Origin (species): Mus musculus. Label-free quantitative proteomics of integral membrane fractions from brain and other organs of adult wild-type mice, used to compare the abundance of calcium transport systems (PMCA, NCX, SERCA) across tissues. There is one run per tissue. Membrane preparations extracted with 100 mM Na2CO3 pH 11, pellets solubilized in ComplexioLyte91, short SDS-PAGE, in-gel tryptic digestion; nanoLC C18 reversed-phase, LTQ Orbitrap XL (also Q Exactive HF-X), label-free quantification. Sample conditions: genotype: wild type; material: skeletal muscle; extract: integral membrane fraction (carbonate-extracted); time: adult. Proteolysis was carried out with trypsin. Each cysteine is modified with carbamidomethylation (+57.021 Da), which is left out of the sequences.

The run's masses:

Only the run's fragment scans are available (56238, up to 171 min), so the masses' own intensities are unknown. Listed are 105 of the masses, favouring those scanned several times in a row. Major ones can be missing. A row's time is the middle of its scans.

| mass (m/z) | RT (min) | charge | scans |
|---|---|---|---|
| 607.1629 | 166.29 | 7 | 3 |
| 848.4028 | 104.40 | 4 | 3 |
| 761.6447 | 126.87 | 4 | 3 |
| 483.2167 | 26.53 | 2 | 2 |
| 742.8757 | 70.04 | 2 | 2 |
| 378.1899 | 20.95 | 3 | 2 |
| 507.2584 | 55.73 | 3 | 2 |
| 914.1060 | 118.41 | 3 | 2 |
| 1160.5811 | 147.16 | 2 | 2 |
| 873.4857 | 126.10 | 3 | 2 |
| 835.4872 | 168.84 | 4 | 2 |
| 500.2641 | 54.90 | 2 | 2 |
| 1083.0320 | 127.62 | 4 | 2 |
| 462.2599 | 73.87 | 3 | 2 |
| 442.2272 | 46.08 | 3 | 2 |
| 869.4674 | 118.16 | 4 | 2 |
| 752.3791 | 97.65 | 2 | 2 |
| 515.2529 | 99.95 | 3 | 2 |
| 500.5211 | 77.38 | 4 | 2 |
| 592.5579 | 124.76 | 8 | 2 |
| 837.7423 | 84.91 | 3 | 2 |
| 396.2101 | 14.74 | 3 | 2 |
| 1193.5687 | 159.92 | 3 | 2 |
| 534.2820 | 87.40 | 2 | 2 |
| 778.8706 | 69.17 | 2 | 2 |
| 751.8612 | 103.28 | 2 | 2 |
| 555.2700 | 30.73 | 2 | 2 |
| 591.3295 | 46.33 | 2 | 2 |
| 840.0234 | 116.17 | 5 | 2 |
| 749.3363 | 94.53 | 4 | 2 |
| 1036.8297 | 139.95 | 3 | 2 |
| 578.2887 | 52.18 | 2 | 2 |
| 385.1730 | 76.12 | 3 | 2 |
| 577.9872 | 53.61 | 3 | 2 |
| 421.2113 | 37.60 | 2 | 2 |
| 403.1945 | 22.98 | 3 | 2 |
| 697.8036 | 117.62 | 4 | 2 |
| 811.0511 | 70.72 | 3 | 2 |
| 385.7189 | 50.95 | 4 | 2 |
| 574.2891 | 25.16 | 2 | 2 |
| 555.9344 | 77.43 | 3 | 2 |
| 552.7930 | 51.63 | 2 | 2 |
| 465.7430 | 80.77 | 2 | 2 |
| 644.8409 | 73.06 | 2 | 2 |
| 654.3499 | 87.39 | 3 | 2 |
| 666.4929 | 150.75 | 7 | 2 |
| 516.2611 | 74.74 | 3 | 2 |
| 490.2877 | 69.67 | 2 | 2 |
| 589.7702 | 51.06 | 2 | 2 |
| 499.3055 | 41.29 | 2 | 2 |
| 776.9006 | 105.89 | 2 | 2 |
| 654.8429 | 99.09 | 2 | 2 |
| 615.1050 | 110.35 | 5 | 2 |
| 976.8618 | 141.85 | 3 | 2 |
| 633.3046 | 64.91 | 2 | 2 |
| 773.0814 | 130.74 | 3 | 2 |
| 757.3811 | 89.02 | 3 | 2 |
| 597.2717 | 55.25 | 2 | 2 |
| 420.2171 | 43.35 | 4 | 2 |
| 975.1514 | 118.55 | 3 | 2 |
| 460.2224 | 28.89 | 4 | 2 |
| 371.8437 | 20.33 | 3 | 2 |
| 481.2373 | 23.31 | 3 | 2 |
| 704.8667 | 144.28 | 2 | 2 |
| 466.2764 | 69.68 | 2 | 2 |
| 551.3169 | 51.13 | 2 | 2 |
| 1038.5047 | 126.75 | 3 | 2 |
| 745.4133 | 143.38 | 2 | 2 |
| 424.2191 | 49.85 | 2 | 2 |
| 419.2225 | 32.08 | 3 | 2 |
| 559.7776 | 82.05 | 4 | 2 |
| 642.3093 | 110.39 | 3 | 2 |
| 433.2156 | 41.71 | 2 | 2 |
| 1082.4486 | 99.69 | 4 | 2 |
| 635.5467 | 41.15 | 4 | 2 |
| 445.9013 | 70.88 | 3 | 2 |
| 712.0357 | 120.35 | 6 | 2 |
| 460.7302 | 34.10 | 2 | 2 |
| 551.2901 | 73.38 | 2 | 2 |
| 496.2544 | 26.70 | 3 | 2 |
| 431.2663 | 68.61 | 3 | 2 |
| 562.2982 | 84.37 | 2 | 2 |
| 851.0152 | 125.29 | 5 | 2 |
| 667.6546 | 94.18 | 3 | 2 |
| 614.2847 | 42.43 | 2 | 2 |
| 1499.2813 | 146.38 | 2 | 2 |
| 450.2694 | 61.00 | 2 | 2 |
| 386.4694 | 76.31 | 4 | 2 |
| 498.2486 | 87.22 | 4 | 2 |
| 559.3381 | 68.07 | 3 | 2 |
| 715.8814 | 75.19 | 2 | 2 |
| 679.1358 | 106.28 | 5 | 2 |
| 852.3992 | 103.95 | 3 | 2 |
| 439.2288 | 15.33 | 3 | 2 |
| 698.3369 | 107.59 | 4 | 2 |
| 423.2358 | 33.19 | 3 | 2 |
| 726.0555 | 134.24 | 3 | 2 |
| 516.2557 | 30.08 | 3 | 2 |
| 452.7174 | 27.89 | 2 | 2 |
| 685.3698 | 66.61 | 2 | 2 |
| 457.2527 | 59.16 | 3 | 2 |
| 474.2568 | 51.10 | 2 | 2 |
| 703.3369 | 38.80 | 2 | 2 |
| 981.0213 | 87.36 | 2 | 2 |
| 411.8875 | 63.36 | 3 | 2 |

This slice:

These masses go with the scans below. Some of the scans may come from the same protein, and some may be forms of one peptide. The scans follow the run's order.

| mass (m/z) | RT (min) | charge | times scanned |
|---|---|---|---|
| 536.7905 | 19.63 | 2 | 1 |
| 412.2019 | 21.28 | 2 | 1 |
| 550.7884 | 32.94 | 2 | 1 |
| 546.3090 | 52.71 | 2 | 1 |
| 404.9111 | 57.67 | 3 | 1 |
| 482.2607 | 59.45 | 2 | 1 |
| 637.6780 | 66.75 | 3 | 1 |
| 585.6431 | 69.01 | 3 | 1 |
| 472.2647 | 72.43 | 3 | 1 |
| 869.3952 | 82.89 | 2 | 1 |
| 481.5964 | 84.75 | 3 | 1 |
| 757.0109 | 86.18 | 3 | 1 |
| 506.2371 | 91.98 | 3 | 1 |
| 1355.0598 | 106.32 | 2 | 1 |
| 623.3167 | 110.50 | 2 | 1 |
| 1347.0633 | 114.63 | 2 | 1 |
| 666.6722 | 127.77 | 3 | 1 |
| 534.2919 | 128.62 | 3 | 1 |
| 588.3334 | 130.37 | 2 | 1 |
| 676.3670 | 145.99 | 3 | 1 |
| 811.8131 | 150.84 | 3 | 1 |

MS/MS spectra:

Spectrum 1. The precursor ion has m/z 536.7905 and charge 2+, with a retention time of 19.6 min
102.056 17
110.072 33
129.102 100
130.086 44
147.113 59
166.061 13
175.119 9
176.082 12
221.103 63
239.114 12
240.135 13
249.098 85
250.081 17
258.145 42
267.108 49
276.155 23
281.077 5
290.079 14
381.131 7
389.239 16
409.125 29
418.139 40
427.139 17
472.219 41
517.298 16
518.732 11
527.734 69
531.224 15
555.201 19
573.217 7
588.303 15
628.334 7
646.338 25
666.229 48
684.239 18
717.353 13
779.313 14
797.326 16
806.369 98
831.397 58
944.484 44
Candidate: KLNEQSPTR, fairly high, 90%
Interpreted peaks:
* 102.056 = imm E
* 175.119 = y1
* 588.303 = y5
* 717.353 = y6
* 831.397 = y7
* 944.484 = y8
Looks chimeric with: EHCEQLEK [z=2] - y1 147.113, b2 267.108, y2 276.155, y3 389.239, b3 427.139, y4 517.298, y5 646.338, b5 684.239, b6 797.326, y6 806.369

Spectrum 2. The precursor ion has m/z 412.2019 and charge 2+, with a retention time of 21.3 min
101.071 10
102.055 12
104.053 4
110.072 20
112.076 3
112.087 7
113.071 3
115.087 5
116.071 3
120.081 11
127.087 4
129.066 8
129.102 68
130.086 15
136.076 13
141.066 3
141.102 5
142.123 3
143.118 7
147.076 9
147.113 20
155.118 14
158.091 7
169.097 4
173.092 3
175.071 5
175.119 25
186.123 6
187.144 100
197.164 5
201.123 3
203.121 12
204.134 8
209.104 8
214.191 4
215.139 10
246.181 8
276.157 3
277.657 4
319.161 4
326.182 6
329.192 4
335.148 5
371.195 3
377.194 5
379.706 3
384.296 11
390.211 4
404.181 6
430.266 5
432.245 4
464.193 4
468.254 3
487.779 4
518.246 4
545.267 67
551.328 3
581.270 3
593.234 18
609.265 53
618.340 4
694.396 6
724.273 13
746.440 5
Candidate: TISEM(+15.99)AR, medium, 65%
Interpreted peaks:
* 102.055 = imm E
* 104.053 = imm M
* 112.087 = imm R-17
* 158.091 = y1-17
* 175.119 = y1
* 187.144 = a2
* 215.139 = b2
* 329.192 = y3-64
* 545.267 = y5-64
* 609.265 = y5

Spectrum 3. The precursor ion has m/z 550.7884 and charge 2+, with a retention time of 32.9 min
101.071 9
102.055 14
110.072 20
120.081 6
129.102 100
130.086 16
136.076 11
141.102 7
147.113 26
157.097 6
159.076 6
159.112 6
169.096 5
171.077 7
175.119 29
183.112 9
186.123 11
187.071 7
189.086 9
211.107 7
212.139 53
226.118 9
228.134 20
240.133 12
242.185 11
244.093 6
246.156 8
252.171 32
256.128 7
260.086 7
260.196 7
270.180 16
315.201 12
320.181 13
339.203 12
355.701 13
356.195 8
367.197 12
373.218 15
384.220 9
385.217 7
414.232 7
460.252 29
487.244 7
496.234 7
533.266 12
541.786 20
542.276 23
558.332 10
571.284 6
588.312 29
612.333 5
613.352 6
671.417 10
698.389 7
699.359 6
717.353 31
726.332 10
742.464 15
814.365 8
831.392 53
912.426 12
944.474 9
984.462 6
Against scan 1, the neutral mass is about 28.00 Da heavier. Recurring here: that scan's y1, y5, y6, y7 and y8.
Candidate: (+27.99)-KLNEQSPTR, fairly high, 85%; else K(+27.99)LNEQSPTR, very low, 5%
Interpreted peaks under the best match:
* 101.071 = imm Q
* 102.055 = imm E
* 129.102 = a1
* 157.097 = b1
* 175.119 = y1
* 228.134 = int LN
* 242.185 = a2
* 244.093 = int NE
* 252.171 = b2-18
* 270.180 = b2
* 356.195 = y3-17
* 367.197 = b3-17
* 373.218 = y3
* 384.220 = b3
* 460.252 = y4
* 496.234 = b4-17
* 541.786 = prec-18^2+
* 542.276 = prec-17^2+
* 571.284 = y5-17
* 588.312 = y5
* 717.353 = y6
* 814.365 = y7-17
* 831.392 = y7
* 944.474 = y8

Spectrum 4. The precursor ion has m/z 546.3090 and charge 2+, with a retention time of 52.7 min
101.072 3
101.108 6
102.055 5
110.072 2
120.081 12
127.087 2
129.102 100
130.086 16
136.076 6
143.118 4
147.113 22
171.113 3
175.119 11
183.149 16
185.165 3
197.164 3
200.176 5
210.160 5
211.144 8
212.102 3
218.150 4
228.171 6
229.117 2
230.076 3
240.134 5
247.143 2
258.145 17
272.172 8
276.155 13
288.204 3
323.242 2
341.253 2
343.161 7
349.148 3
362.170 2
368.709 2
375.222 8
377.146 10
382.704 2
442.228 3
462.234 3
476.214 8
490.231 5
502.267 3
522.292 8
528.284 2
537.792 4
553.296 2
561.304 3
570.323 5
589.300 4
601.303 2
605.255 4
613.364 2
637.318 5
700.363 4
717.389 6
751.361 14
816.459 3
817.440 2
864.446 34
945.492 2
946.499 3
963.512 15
Candidate: KVINDFVEK, high, 99%
Interpreted peaks:
* 101.108 = a1
* 102.055 = imm E
* 120.081 = imm F
* 129.102 = y1-18
* 130.086 = y1-17
* 147.113 = y1
* 200.176 = a2
* 210.160 = b2-18
* 211.144 = b2-17
* 228.171 = b2
* 229.117 = int VE
* 230.076 = int ND
* 247.143 = int FV
* 258.145 = y2-18
* 276.155 = y2
* 323.242 = b3-18
* 341.253 = b3
* 343.161 = int IND
* 362.170 = int DFV
* 375.222 = y3
* 377.146 = int NDF
* 442.228 = int VIND
* 476.214 = int NDFV
* 490.231 = int INDF
* 522.292 = y4
* 537.792 = prec-17^2+
* 553.296 = b5-17
* 570.323 = b5
* 637.318 = y5
* 700.363 = b6-17
* 717.389 = b6
* 751.361 = y6
* 816.459 = b7
* 864.446 = y7
* 945.492 = b8
* 963.512 = y8

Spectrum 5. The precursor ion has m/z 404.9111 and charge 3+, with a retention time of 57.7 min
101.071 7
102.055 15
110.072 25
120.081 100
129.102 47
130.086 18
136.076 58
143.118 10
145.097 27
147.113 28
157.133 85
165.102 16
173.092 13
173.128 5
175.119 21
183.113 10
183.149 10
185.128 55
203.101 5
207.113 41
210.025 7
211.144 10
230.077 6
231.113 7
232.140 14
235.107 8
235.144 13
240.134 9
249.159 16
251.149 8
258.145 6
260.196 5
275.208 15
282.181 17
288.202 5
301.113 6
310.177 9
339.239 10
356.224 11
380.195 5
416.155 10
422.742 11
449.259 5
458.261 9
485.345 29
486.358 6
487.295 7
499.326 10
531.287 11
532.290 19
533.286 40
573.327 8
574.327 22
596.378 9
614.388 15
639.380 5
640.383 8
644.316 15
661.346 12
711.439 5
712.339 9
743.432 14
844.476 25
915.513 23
Candidate: LALATEEPIKK, high, 99%
Interpreted peaks:
* 102.055 = imm E
* 129.102 = y1-18
* 130.086 = y1-17
* 147.113 = y1
* 157.133 = a2
* 185.128 = b2
* 275.208 = y2
* 339.239 = int PIK
* 422.742 = y7^2+
* 449.259 = y8-18^2+
* 458.261 = y8^2+
* 485.345 = y4
* 596.378 = y5-18
* 614.388 = y5
* 743.432 = y6
* 844.476 = y7
* 915.513 = y8

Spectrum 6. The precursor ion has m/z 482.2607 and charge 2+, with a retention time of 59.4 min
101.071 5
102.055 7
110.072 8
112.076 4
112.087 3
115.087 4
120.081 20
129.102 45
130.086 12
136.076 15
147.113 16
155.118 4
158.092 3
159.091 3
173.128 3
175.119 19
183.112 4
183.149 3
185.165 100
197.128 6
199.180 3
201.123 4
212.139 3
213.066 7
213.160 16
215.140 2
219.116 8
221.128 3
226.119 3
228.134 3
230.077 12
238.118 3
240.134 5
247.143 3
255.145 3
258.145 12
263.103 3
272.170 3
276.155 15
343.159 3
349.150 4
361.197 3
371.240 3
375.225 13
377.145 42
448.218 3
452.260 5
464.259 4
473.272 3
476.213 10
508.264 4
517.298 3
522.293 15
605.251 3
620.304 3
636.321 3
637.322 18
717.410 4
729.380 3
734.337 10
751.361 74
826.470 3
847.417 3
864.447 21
Against scan 4, this peptide measures about 128.10 Da lighter. Recurring here: that scan's y1, y2, y3, y4, y5, y6 and y7. Moved by the same mass: that scan's b3 to 213.160 (b2 here).
Candidate: VINDFVEK, high, 99%
Interpreted peaks:
* 102.055 = imm E
* 120.081 = imm F
* 129.102 = y1-18
* 130.086 = y1-17
* 147.113 = y1
* 185.165 = a2
* 213.160 = b2
* 228.134 = int IN
* 230.077 = int ND
* 247.143 = int FV
* 258.145 = y2-18
* 263.103 = int DF
* 276.155 = y2
* 343.159 = int IND
* 375.225 = y3
* 377.145 = int NDF
* 476.213 = int NDFV
* 522.293 = y4
* 637.322 = y5
* 734.337 = y6-17
* 751.361 = y6
* 847.417 = y7-17
* 864.447 = y7

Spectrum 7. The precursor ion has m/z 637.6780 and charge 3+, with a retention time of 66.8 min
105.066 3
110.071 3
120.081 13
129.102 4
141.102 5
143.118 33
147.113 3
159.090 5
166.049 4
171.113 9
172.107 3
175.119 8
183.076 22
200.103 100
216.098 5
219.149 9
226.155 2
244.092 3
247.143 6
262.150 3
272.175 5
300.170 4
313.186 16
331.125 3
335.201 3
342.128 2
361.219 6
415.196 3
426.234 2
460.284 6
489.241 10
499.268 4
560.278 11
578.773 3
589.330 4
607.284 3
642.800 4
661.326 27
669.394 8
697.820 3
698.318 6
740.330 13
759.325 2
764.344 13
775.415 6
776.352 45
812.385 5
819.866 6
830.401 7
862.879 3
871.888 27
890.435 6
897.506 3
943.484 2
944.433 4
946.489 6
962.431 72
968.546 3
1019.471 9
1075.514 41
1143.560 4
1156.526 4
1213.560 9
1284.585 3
Candidate: RLVDSDGSLAEVPKEAPK, fairly high, 90%
Interpreted peaks:
* 129.102 = y1-18
* 147.113 = y1
* 226.155 = y2-18
* 335.201 = y6^2+
* 426.234 = y4-18
* 669.394 = y6
* 812.385 = b8-18
* 830.401 = b8
* 897.506 = y8
* 943.484 = b9
* 968.546 = y9
* 1143.560 = b11

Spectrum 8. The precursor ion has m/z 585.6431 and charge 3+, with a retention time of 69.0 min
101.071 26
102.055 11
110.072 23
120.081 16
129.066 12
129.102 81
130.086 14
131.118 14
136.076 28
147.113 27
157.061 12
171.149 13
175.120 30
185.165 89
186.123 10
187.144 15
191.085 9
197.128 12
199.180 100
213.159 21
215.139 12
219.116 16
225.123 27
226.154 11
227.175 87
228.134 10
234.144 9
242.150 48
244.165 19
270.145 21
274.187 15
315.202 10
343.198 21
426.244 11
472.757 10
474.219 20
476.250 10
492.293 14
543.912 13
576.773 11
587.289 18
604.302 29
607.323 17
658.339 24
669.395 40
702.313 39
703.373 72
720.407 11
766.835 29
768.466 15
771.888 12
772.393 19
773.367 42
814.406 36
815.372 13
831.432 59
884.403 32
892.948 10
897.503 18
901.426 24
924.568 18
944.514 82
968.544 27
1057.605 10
Relative to scan 7, the neutral mass is about 156.10 Da lighter. Shared peaks include scan 7's y1, y6, y8 and y9.
Candidate: LVDSDGSLAEVPKEAPK, high, 99%
Interpreted peaks:
* 102.055 = imm E
* 129.102 = y1-18
* 130.086 = y1-17
* 147.113 = y1
* 185.165 = a2
* 213.159 = b2
* 226.154 = y2-18
* 244.165 = y2
* 315.202 = y3
* 669.395 = y6
* 768.466 = y7
* 771.888 = y15^2+
* 772.393 = y15^2+ isotope
* 897.503 = y8
* 968.544 = y9

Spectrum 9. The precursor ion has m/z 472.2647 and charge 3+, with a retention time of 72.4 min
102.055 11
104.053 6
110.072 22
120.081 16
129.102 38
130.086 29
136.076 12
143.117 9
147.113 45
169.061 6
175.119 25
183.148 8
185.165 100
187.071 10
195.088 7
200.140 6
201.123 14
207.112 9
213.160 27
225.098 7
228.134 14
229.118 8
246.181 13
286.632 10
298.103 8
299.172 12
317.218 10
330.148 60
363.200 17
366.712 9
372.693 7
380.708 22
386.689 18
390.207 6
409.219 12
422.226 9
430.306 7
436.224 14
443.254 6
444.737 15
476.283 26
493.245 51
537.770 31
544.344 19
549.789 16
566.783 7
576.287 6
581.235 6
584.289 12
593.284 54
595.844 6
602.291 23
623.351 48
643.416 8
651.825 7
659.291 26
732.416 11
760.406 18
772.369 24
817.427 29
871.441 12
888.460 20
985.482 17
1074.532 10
Candidate: SHRYDLVNLAVK, high, 99%
Interpreted peaks:
* 110.072 = imm H
* 129.102 = y1-18
* 130.086 = y1-17
* 136.076 = imm Y
* 147.113 = y1
* 225.098 = b2
* 246.181 = y2
* 299.172 = int NLA
* 317.218 = y3
* 330.148 = b5^2+
* 386.689 = b6^2+
* 430.306 = y4
* 436.224 = b7^2+
* 443.254 = y11^3+
* 493.245 = b8^2+
* 544.344 = y5
* 549.789 = b9^2+
* 595.844 = y10^2+
* 643.416 = y6
* 659.291 = b5
* 772.369 = b6
* 871.441 = b7
* 985.482 = b8
Looks chimeric with: LVEGEAGHFLTSR [z=3] - y1 175.119, b2 213.160, y3 363.200, y4 476.283, y5 623.351, y6 760.406, y7 817.427, y10 1074.532

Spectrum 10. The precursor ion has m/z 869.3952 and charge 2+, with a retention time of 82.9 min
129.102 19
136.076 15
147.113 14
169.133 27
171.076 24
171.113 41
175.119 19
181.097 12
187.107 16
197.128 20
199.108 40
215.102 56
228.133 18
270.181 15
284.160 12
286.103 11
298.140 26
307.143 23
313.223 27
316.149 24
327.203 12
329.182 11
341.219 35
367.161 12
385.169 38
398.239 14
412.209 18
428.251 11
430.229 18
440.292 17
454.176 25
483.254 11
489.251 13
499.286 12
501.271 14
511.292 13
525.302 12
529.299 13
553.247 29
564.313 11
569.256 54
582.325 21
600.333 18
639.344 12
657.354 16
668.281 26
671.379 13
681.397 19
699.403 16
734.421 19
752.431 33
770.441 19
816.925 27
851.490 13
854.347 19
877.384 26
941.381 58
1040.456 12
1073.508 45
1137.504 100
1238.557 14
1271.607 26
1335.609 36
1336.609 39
Candidate: VDTSPTPVSWDVM(+15.99)CK, high, 99%
Interpreted peaks:
* 129.102 = y1-18
* 147.113 = y1
* 187.107 = a2
* 215.102 = b2
* 284.160 = int PVS
* 298.140 = b3-18
* 307.143 = y2
* 316.149 = b3
* 385.169 = b4-18
* 454.176 = y3
* 489.251 = y4-64
* 553.247 = y4
* 569.256 = y9^2+
* 668.281 = y5
* 854.347 = y6
* 877.384 = y7-64
* 941.381 = y7
* 1040.456 = y8
* 1073.508 = y9-64
* 1137.504 = y9
* 1238.557 = y10
* 1271.607 = y11-64
* 1335.609 = y11
* 1336.609 = y11 isotope

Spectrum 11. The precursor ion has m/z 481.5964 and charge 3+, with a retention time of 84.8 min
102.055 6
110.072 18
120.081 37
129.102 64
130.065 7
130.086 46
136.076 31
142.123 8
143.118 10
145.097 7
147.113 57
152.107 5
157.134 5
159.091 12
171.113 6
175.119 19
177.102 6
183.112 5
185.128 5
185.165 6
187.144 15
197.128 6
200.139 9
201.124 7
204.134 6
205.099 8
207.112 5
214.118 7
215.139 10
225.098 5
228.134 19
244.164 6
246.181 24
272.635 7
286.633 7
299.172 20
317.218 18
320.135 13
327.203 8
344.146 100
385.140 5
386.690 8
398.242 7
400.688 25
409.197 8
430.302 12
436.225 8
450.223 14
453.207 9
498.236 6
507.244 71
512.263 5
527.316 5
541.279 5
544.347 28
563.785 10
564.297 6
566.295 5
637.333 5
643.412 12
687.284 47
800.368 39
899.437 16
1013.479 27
Against scan 9, this peptide measures about 28.00 Da heavier. Recurring here: that scan's y1, y2, y3, y4, y5 and y6. Shifted by that mass, divided by the ion's charge: that scan's b5 to 687.284, b5^2+ to 344.146, b6 to 800.368, b6^2+ to 400.688, b7 to 899.437.
Candidate: (+27.99)-SHRYDLVNLAVK, medium, 75%; else S(+27.99)HRYDLVNLAVK, very low, 5%
Interpreted peaks under the best match:
* 110.072 = imm H
* 129.102 = y1-18
* 130.086 = y1-17
* 136.076 = imm Y
* 143.118 = int AV-28
* 147.113 = y1
* 157.134 = int LA-28
* 171.113 = int AV
* 185.128 = int LA
* 200.139 = int NL-28
* 205.099 = b3^2+
* 214.118 = int VN
* 225.098 = a2
* 228.134 = int NL
* 246.181 = y2
* 286.633 = b4^2+
* 299.172 = int NLA
* 317.218 = y3
* 327.203 = int LVN
* 344.146 = b5^2+
* 398.242 = int VNLA
* 400.688 = b6^2+
* 409.197 = b3
* 430.302 = y4
* 450.223 = b7^2+
* 498.236 = b8-18^2+
* 507.244 = b8^2+
* 527.316 = y5-17
* 544.347 = y5
* 563.785 = b9^2+
* 643.412 = y6
* 687.284 = b5
* 800.368 = b6
* 899.437 = b7
* 1013.479 = b8

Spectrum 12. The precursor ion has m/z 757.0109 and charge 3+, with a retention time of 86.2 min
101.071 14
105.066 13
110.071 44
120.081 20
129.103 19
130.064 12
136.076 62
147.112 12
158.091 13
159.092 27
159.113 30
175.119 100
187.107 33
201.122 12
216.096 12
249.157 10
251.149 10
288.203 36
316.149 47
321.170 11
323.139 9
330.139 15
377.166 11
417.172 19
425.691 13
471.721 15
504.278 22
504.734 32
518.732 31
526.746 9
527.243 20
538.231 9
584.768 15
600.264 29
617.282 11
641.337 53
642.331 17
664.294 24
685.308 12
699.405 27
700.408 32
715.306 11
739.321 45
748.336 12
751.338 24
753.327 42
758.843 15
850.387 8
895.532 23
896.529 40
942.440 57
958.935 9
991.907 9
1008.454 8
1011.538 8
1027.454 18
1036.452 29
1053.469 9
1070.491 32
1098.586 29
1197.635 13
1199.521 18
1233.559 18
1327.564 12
Candidate: SQHERDPWYQWDHSELR, high, 99%
Interpreted peaks:
* 101.071 = imm Q
* 110.071 = imm H
* 136.076 = imm Y
* 158.091 = y1-17
* 159.092 = imm W
* 175.119 = y1
* 216.096 = b2
* 288.203 = y2
* 321.170 = y5^2+
* 377.166 = b6^2+
* 417.172 = b7-17^2+
* 425.691 = b7^2+
* 471.721 = y7^2+
* 504.278 = y4
* 518.732 = b8^2+
* 526.746 = y8-18^2+
* 527.243 = y8-17^2+
* 538.231 = int HERD
* 600.264 = b9^2+
* 617.282 = y9^2+
* 641.337 = y5
* 664.294 = b10^2+
* 685.308 = y15^3+
* 748.336 = b11-18^2+
* 751.338 = prec-17^3+
* 753.327 = b6
* 758.843 = y11^2+
* 850.387 = b7
* 942.440 = y7
* 958.935 = y14^2+
* 1008.454 = a8
* 1027.454 = y15^2+
* 1036.452 = b8
* 1053.469 = y8-17
* 1070.491 = y8
* 1199.521 = b9
* 1233.559 = y9
* 1327.564 = b10

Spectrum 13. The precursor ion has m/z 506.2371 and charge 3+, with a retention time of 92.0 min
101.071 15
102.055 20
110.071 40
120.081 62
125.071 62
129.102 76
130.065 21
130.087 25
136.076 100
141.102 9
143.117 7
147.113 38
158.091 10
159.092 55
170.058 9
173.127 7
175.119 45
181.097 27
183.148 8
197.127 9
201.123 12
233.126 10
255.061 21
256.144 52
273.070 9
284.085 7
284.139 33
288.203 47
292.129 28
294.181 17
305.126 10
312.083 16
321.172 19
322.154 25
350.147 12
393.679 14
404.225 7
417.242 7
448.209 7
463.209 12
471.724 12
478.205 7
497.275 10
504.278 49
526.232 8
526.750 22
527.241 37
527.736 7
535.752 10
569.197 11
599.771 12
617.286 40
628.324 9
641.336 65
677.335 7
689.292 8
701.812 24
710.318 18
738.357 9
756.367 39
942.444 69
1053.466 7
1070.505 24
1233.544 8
Relative to scan 12, the neutral mass is about 752.32 Da lighter. The peaks in common include that scan's y2, y4, y5, y5^2+, y7, y7^2+, y8 and y9^2+. Moved by the same mass: that scan's b8 to 284.139 (b2 here).
Candidate: PWYQWDHSELR, high, 99%
Interpreted peaks:
* 101.071 = imm Q
* 102.055 = imm E
* 110.071 = imm H
* 136.076 = imm Y
* 158.091 = y1-17
* 159.092 = imm W
* 175.119 = y1
* 256.144 = a2
* 284.139 = b2
* 288.203 = y2
* 292.129 = int YQ
* 321.172 = y5^2+
* 322.154 = int WY-28
* 350.147 = int WY
* 417.242 = y3
* 463.209 = y7-17^2+
* 471.724 = y7^2+
* 478.205 = int WYQ
* 504.278 = y4
* 526.750 = y8-18^2+
* 527.241 = y8-17^2+
* 535.752 = y8^2+
* 617.286 = y9^2+
* 641.336 = y5
* 701.812 = y10-17^2+
* 710.318 = y10^2+
* 738.357 = y6-18
* 756.367 = y6
* 942.444 = y7
* 1053.466 = y8-17
* 1070.505 = y8

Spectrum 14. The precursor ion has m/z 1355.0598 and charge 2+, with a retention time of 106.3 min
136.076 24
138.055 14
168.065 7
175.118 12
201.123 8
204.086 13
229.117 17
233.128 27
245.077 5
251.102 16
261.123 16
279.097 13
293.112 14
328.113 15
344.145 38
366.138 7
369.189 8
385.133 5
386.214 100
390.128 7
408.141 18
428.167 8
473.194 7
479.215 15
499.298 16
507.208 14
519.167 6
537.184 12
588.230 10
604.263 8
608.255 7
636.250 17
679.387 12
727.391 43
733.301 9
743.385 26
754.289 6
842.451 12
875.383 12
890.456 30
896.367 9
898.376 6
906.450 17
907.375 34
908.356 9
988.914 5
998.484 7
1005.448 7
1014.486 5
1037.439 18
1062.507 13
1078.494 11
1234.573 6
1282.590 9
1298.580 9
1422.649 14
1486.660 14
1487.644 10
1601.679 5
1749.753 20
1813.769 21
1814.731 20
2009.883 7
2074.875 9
Candidate: VEDYEPYPDDGM(+15.99)GYGDYPMLPNR, fairly high, 90%; else VEDYEPYPDDGMGYGDYPM(+15.99)LPNR, very low, 5%
Interpreted peaks under the best match:
* 136.076 = imm Y
* 175.118 = y1
* 201.123 = a2
* 229.117 = b2
* 233.128 = int PY-28
* 245.077 = int ED
* 251.102 = int DY-28
* 261.123 = int PY
* 279.097 = int DY
* 293.112 = int YE
* 328.113 = int PDD
* 344.145 = b3
* 369.189 = y3-17
* 385.133 = int PDDG
* 386.214 = y3
* 390.128 = int EDY-18
* 408.141 = int EDY
* 479.215 = a4
* 499.298 = y4
* 507.208 = b4
* 537.184 = int EDYE
* 588.230 = int PYPDD
* 608.255 = a5
* 636.250 = b5
* 727.391 = y6
* 733.301 = b6
* 875.383 = y16-64^2+
* 890.456 = y7
* 896.367 = b7
* 898.376 = y16-18^2+
* 907.375 = y16^2+
* 988.914 = y17^2+
* 1037.439 = y18^2+
* 1062.507 = y9
* 1282.590 = y11
* 1422.649 = y13-64
* 1486.660 = y13
* 1601.679 = y14
* 1749.753 = y16-64
* 1813.769 = y16

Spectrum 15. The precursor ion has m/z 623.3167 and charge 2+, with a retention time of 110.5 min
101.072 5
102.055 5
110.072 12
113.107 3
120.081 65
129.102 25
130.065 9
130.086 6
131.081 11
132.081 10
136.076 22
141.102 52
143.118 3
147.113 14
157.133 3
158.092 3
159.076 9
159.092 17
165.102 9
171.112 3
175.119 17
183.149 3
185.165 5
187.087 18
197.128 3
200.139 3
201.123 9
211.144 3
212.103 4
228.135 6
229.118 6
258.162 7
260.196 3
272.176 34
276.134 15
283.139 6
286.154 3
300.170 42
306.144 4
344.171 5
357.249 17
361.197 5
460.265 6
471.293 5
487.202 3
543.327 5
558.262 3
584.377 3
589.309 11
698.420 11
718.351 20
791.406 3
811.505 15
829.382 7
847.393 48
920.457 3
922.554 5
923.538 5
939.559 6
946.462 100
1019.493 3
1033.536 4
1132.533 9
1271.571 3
Candidate: LWVEEEVWR, high, 99%
Interpreted peaks:
* 102.055 = imm E
* 158.092 = y1-17
* 159.092 = imm W
* 175.119 = y1
* 201.123 = int VE-28
* 229.118 = int VE
* 272.176 = a2
* 286.154 = y4-18^2+
* 300.170 = b2
* 344.171 = y2-17
* 361.197 = y2
* 460.265 = y3
* 487.202 = int VEEE
* 558.262 = y8-17^2+
* 589.309 = y4
* 718.351 = y5
* 829.382 = y6-18
* 847.393 = y6
* 946.462 = y7
* 1132.533 = y8
Looks chimeric with: SAFQINLNPLK [z=2] - y1 147.113, b2 159.076, y2 260.196, b3 306.144, y3 357.249, y4 471.293, y5 584.377, y6 698.420, y7 811.505, y8 939.559

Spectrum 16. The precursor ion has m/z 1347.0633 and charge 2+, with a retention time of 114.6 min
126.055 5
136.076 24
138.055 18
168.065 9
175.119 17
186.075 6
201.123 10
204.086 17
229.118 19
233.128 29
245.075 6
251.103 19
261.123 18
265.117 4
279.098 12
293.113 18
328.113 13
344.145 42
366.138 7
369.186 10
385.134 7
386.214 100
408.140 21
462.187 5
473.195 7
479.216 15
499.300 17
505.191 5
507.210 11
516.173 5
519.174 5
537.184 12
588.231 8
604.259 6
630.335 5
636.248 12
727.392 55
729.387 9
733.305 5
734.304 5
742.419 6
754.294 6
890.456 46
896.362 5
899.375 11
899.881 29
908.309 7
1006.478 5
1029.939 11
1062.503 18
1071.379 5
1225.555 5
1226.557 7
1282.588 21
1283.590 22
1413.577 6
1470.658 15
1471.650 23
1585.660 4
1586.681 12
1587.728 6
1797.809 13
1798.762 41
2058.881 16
Against scan 14, the neutral mass is about 15.99 Da lighter. Recurring here: that scan's b7, y1, y3, y4, y6, y7, y9 and y11. Shifted by that mass, divided by the ion's charge: that scan's y13 to 1470.658, y14 to 1585.660, y16^2+ to 899.375.
Candidate: VEDYEPYPDDGMGYGDYPMLPNR, high, 99%
Interpreted peaks:
* 136.076 = imm Y
* 175.119 = y1
* 201.123 = a2
* 229.118 = b2
* 233.128 = int PY-28
* 245.075 = int ED
* 251.103 = int DY-28
* 261.123 = int PY
* 265.117 = int YE-28
* 279.098 = int DY
* 293.113 = int YE
* 328.113 = int PDD
* 344.145 = b3
* 369.186 = y3-17
* 385.134 = int PDDG
* 386.214 = y3
* 408.140 = int EDY
* 479.216 = a4
* 499.300 = y4
* 505.191 = int DYEP
* 507.210 = b4
* 516.173 = int PDDGM
* 537.184 = int EDYE
* 588.231 = int PYPDD
* 630.335 = y5
* 636.248 = b5
* 727.392 = y6
* 733.305 = b6
* 890.456 = y7
* 896.362 = b7
* 899.375 = y16^2+
* 1062.503 = y9
* 1225.555 = y10
* 1226.557 = y10 isotope
* 1282.588 = y11
* 1283.590 = y11 isotope
* 1470.658 = y13
* 1471.650 = y13 isotope
* 1585.660 = y14

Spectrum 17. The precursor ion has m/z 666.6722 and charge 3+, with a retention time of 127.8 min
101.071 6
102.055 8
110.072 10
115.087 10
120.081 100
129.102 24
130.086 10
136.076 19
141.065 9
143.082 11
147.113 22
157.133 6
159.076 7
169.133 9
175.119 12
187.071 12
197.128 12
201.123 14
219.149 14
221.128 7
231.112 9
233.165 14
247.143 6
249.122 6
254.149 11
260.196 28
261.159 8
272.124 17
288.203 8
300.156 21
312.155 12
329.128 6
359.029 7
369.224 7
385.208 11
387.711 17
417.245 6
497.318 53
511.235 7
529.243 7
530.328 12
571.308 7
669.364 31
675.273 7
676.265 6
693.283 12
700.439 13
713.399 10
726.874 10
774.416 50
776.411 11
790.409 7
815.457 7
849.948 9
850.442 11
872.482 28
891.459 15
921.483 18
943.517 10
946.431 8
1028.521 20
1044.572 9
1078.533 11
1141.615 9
Candidate: QSNAEYLASLFPACTVVK, low, 60%
Interpreted peaks:
* 101.071 = a1
* 102.055 = imm E
* 120.081 = imm F
* 129.102 = y1-18
* 130.086 = y1-17
* 136.076 = imm Y
* 147.113 = y1
* 329.128 = int PAC
* 387.711 = y7^2+
* 529.243 = int PACTV
* 675.273 = b6-18
* 693.283 = b6
* 774.416 = y7
* 790.409 = y14-18^2+
* 921.483 = y8
* 946.431 = b9-18

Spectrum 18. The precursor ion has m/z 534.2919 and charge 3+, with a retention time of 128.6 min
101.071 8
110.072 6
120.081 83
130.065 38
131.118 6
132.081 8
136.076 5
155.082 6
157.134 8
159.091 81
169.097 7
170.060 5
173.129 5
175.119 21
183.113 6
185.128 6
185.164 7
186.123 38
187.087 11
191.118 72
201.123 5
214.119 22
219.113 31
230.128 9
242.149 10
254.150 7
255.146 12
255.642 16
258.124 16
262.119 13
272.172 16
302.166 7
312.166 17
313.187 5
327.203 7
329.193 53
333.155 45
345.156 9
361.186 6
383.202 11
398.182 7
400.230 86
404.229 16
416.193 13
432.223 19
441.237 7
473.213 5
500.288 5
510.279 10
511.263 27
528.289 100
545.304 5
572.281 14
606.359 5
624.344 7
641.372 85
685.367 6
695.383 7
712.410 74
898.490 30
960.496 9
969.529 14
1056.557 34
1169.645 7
Candidate: AFNVISAWALQAGPR, high, 99%
Interpreted peaks:
* 101.071 = imm Q
* 120.081 = imm F
* 155.082 = int GP
* 157.134 = int AL-28
* 159.091 = imm W
* 173.129 = int IS-28
* 175.119 = y1
* 183.113 = int IS-18
* 185.128 = int AL
* 186.123 = int NV-28
* 191.118 = a2
* 201.123 = int IS
* 214.119 = int NV
* 219.113 = b2
* 230.128 = int AW-28
* 242.149 = int LQ
* 255.146 = y2-17
* 258.124 = int AW
* 262.119 = int FN
* 272.172 = y2
* 312.166 = y3-17
* 313.187 = int ALQ
* 327.203 = int NVI
* 329.193 = y3
* 333.155 = b3
* 345.156 = int SAW
* 361.186 = int FNV
* 383.202 = y4-17
* 400.230 = y4
* 404.229 = a4
* 416.193 = int SAWA
* 432.223 = b4
* 441.237 = y8-17^2+
* 511.263 = y5-17
* 528.289 = y5
* 545.304 = b5
* 624.344 = y6-17
* 641.372 = y6
* 685.367 = b7-18
* 695.383 = y7-17
* 712.410 = y7
* 898.490 = y8
* 960.496 = b9
* 969.529 = y9
* 1056.557 = y10
* 1169.645 = y11

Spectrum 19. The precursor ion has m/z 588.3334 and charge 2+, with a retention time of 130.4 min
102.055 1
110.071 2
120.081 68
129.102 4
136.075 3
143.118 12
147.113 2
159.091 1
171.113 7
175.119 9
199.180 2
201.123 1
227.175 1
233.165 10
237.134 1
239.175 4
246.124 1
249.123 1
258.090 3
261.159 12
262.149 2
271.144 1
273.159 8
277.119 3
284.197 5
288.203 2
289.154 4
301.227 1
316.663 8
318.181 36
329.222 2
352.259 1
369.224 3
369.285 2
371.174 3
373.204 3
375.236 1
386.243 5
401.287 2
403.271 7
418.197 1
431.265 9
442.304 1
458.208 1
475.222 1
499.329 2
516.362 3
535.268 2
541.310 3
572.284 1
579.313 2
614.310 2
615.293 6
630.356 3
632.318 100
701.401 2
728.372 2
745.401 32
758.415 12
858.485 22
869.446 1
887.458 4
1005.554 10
Candidate: GLFLLPCLSR, high, 99%
Interpreted peaks:
* 120.081 = imm F
* 143.118 = a2
* 171.113 = b2
* 175.119 = y1
* 199.180 = int LL-28
* 201.123 = int LS
* 227.175 = int LL
* 233.165 = int LF-28
* 258.090 = int PC
* 261.159 = int LF
* 262.149 = y2
* 316.663 = y5^2+
* 318.181 = b3
* 371.174 = int LPC
* 373.204 = y6^2+
* 375.236 = y3
* 403.271 = a4
* 431.265 = b4
* 458.208 = int PCLS
* 535.268 = y4
* 614.310 = y5-18
* 615.293 = y5-17
* 632.318 = y5
* 728.372 = y6-17
* 745.401 = y6
* 858.485 = y7
* 1005.554 = y8

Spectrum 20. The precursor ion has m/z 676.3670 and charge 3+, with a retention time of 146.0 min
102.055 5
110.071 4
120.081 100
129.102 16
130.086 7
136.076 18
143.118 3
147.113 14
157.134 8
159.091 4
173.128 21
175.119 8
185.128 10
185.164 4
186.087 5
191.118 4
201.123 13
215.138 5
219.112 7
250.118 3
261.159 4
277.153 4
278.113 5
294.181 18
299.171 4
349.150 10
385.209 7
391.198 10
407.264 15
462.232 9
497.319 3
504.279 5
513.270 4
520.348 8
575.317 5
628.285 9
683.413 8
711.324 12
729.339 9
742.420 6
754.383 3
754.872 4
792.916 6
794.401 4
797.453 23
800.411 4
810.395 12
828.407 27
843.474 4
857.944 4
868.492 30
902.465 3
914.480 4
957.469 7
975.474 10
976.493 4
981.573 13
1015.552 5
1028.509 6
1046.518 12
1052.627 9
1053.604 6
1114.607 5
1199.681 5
Candidate: (+27.99)-KLDQDTVFALANYILFK, low, 60%
Interpreted peaks:
* 120.081 = imm F
* 129.102 = a1
* 130.086 = y1-17
* 136.076 = imm Y
* 147.113 = y1
* 157.134 = int AL-28
* 173.128 = int TV-28
* 185.128 = int AL
* 186.087 = int AN
* 191.118 = int FA-28
* 201.123 = int TV
* 219.112 = int FA
* 250.118 = int NY-28
* 261.159 = int LF
* 277.153 = y2-17
* 278.113 = int NY
* 294.181 = y2
* 299.171 = int LAN
* 349.150 = int ANY
* 385.209 = b3
* 391.198 = int NYI
* 407.264 = y3
* 462.232 = int LANY
* 504.279 = int NYIL
* 513.270 = b4
* 520.348 = y4
* 628.285 = b5
* 683.413 = y5
* 711.324 = b6-18
* 729.339 = b6
* 754.383 = b13^2+
* 797.453 = y6
* 800.411 = a7
* 810.395 = b7-18
* 828.407 = b7
* 868.492 = y7
* 957.469 = b8-18
* 975.474 = b8
* 981.573 = y8
* 1028.509 = b9-18
* 1046.518 = b9
* 1052.627 = y9
* 1199.681 = y10

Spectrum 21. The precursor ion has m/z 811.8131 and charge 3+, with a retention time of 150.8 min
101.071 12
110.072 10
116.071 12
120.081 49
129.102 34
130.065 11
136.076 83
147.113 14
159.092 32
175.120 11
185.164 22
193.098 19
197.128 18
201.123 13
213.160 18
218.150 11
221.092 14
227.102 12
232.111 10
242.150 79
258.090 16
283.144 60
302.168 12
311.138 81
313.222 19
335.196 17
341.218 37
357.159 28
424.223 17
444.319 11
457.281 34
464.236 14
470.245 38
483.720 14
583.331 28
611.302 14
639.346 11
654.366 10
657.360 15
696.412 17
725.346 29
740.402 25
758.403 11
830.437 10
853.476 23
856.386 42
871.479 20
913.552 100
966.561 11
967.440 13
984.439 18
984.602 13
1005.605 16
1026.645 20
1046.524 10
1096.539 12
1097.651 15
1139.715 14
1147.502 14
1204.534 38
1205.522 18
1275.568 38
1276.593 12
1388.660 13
Candidate: FYLPPTFTLTLLLPCVIILAK, fairly high, 90%
Interpreted peaks:
* 120.081 = imm F
* 129.102 = y1-18
* 136.076 = imm Y
* 147.113 = y1
* 201.123 = y2-17
* 218.150 = y2
* 283.144 = a2
* 311.138 = b2
* 313.222 = y3-18
* 357.159 = int PCV
* 424.223 = b3
* 444.319 = y4
* 457.281 = y8^2+
* 470.245 = int LPCV
* 583.331 = int PCVII
* 657.360 = int PPTFTL
* 696.412 = int PCVIIL
* 913.552 = y8
* 1005.605 = y18^2+
* 1026.645 = y9
* 1139.715 = y10
Looks chimeric with: GALVLGYEGWLAGYQMNFETSK [z=3] - b3 242.150, b4 341.218, y4 464.236, y5 611.302, y6 725.346, y7 856.386, y8 984.439, b10 1046.524, y9 1147.502, y10 1204.534, y11 1275.568, y12 1388.660

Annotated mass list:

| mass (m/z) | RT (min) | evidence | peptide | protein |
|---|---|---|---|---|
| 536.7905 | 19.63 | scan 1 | KLNEQSPTR | Sec22b |
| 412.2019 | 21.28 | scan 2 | TISEM(+15.99)AR (uncertain) | Steap3, if the peptide is right |
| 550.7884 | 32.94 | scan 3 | (+27.99)-KLNEQSPTR (site uncertain) | Sec22b |
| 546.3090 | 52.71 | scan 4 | KVINDFVEK | Serpina1a (or a close relative) |
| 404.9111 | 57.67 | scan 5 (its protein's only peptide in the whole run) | LALATEEPIKK | Enpp3 (rests on one peptide) |
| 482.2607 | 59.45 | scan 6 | VINDFVEK | Serpina1a (or a close relative) |
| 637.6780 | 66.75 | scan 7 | RLVDSDGSLAEVPKEAPK | Steap3 |
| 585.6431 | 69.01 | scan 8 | LVDSDGSLAEVPKEAPK | Steap3 |
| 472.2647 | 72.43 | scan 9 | SHRYDLVNLAVK | Steap3 |
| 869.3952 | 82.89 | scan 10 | VDTSPTPVSWDVM(+15.99)CK | Ndufb8 |
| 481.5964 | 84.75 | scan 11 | (+27.99)-SHRYDLVNLAVK (uncertain) | Steap3, if the peptide is right |
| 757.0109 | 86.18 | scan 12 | SQHERDPWYQWDHSELR | Ndufb8 |
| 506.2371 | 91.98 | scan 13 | PWYQWDHSELR | Ndufb8 |
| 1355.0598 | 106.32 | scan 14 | VEDYEPYPDDGM(+15.99)GYGDYPMLPNR (site uncertain) | Ndufb8 |
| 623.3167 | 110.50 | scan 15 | LWVEEEVWR | Steap3 |
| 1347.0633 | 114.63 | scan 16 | VEDYEPYPDDGMGYGDYPMLPNR | Ndufb8 |
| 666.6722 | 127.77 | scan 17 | QSNAEYLASLFPACTVVK (uncertain) | Steap3, if the peptide is right |
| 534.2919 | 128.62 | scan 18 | AFNVISAWALQAGPR | Steap3 |
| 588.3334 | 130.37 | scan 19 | GLFLLPCLSR | Steap3 |
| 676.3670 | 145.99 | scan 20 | (+27.99)-KLDQDTVFALANYILFK (uncertain) | Serpina1a (or a close relative), if the peptide is right |
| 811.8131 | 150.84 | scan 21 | FYLPPTFTLTLLLPCVIILAK | Steap3 |

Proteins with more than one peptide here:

- Scans 4 and 6: 2 peptides of Alpha-1-antitrypsin 1-1 (Serpina1a, P07758). These scans cover residues 173-181 of its 413 residues. Each could also come from a close relative. Scan 20 may belong here too.
- Scans 7, 8, 9, 15, 18, 19 and 21: 7 peptides of Metalloreductase STEAP3 (Steap3, Q8CI59). These scans cover residues 13-30, 145-159, 328-339, 348-356 and 426-456 of its 488 residues. Scans 2, 11 and 17 may belong here too.
- Scans 10, 12, 13, 14 and 16: 4 peptides of NADH dehydrogenase [ubiquinone] 1 beta subcomplex subunit 8, mitochondrial (Ndufb8, Q9D6J5). These scans cover residues 59-98 and 117-131 of its 186 residues.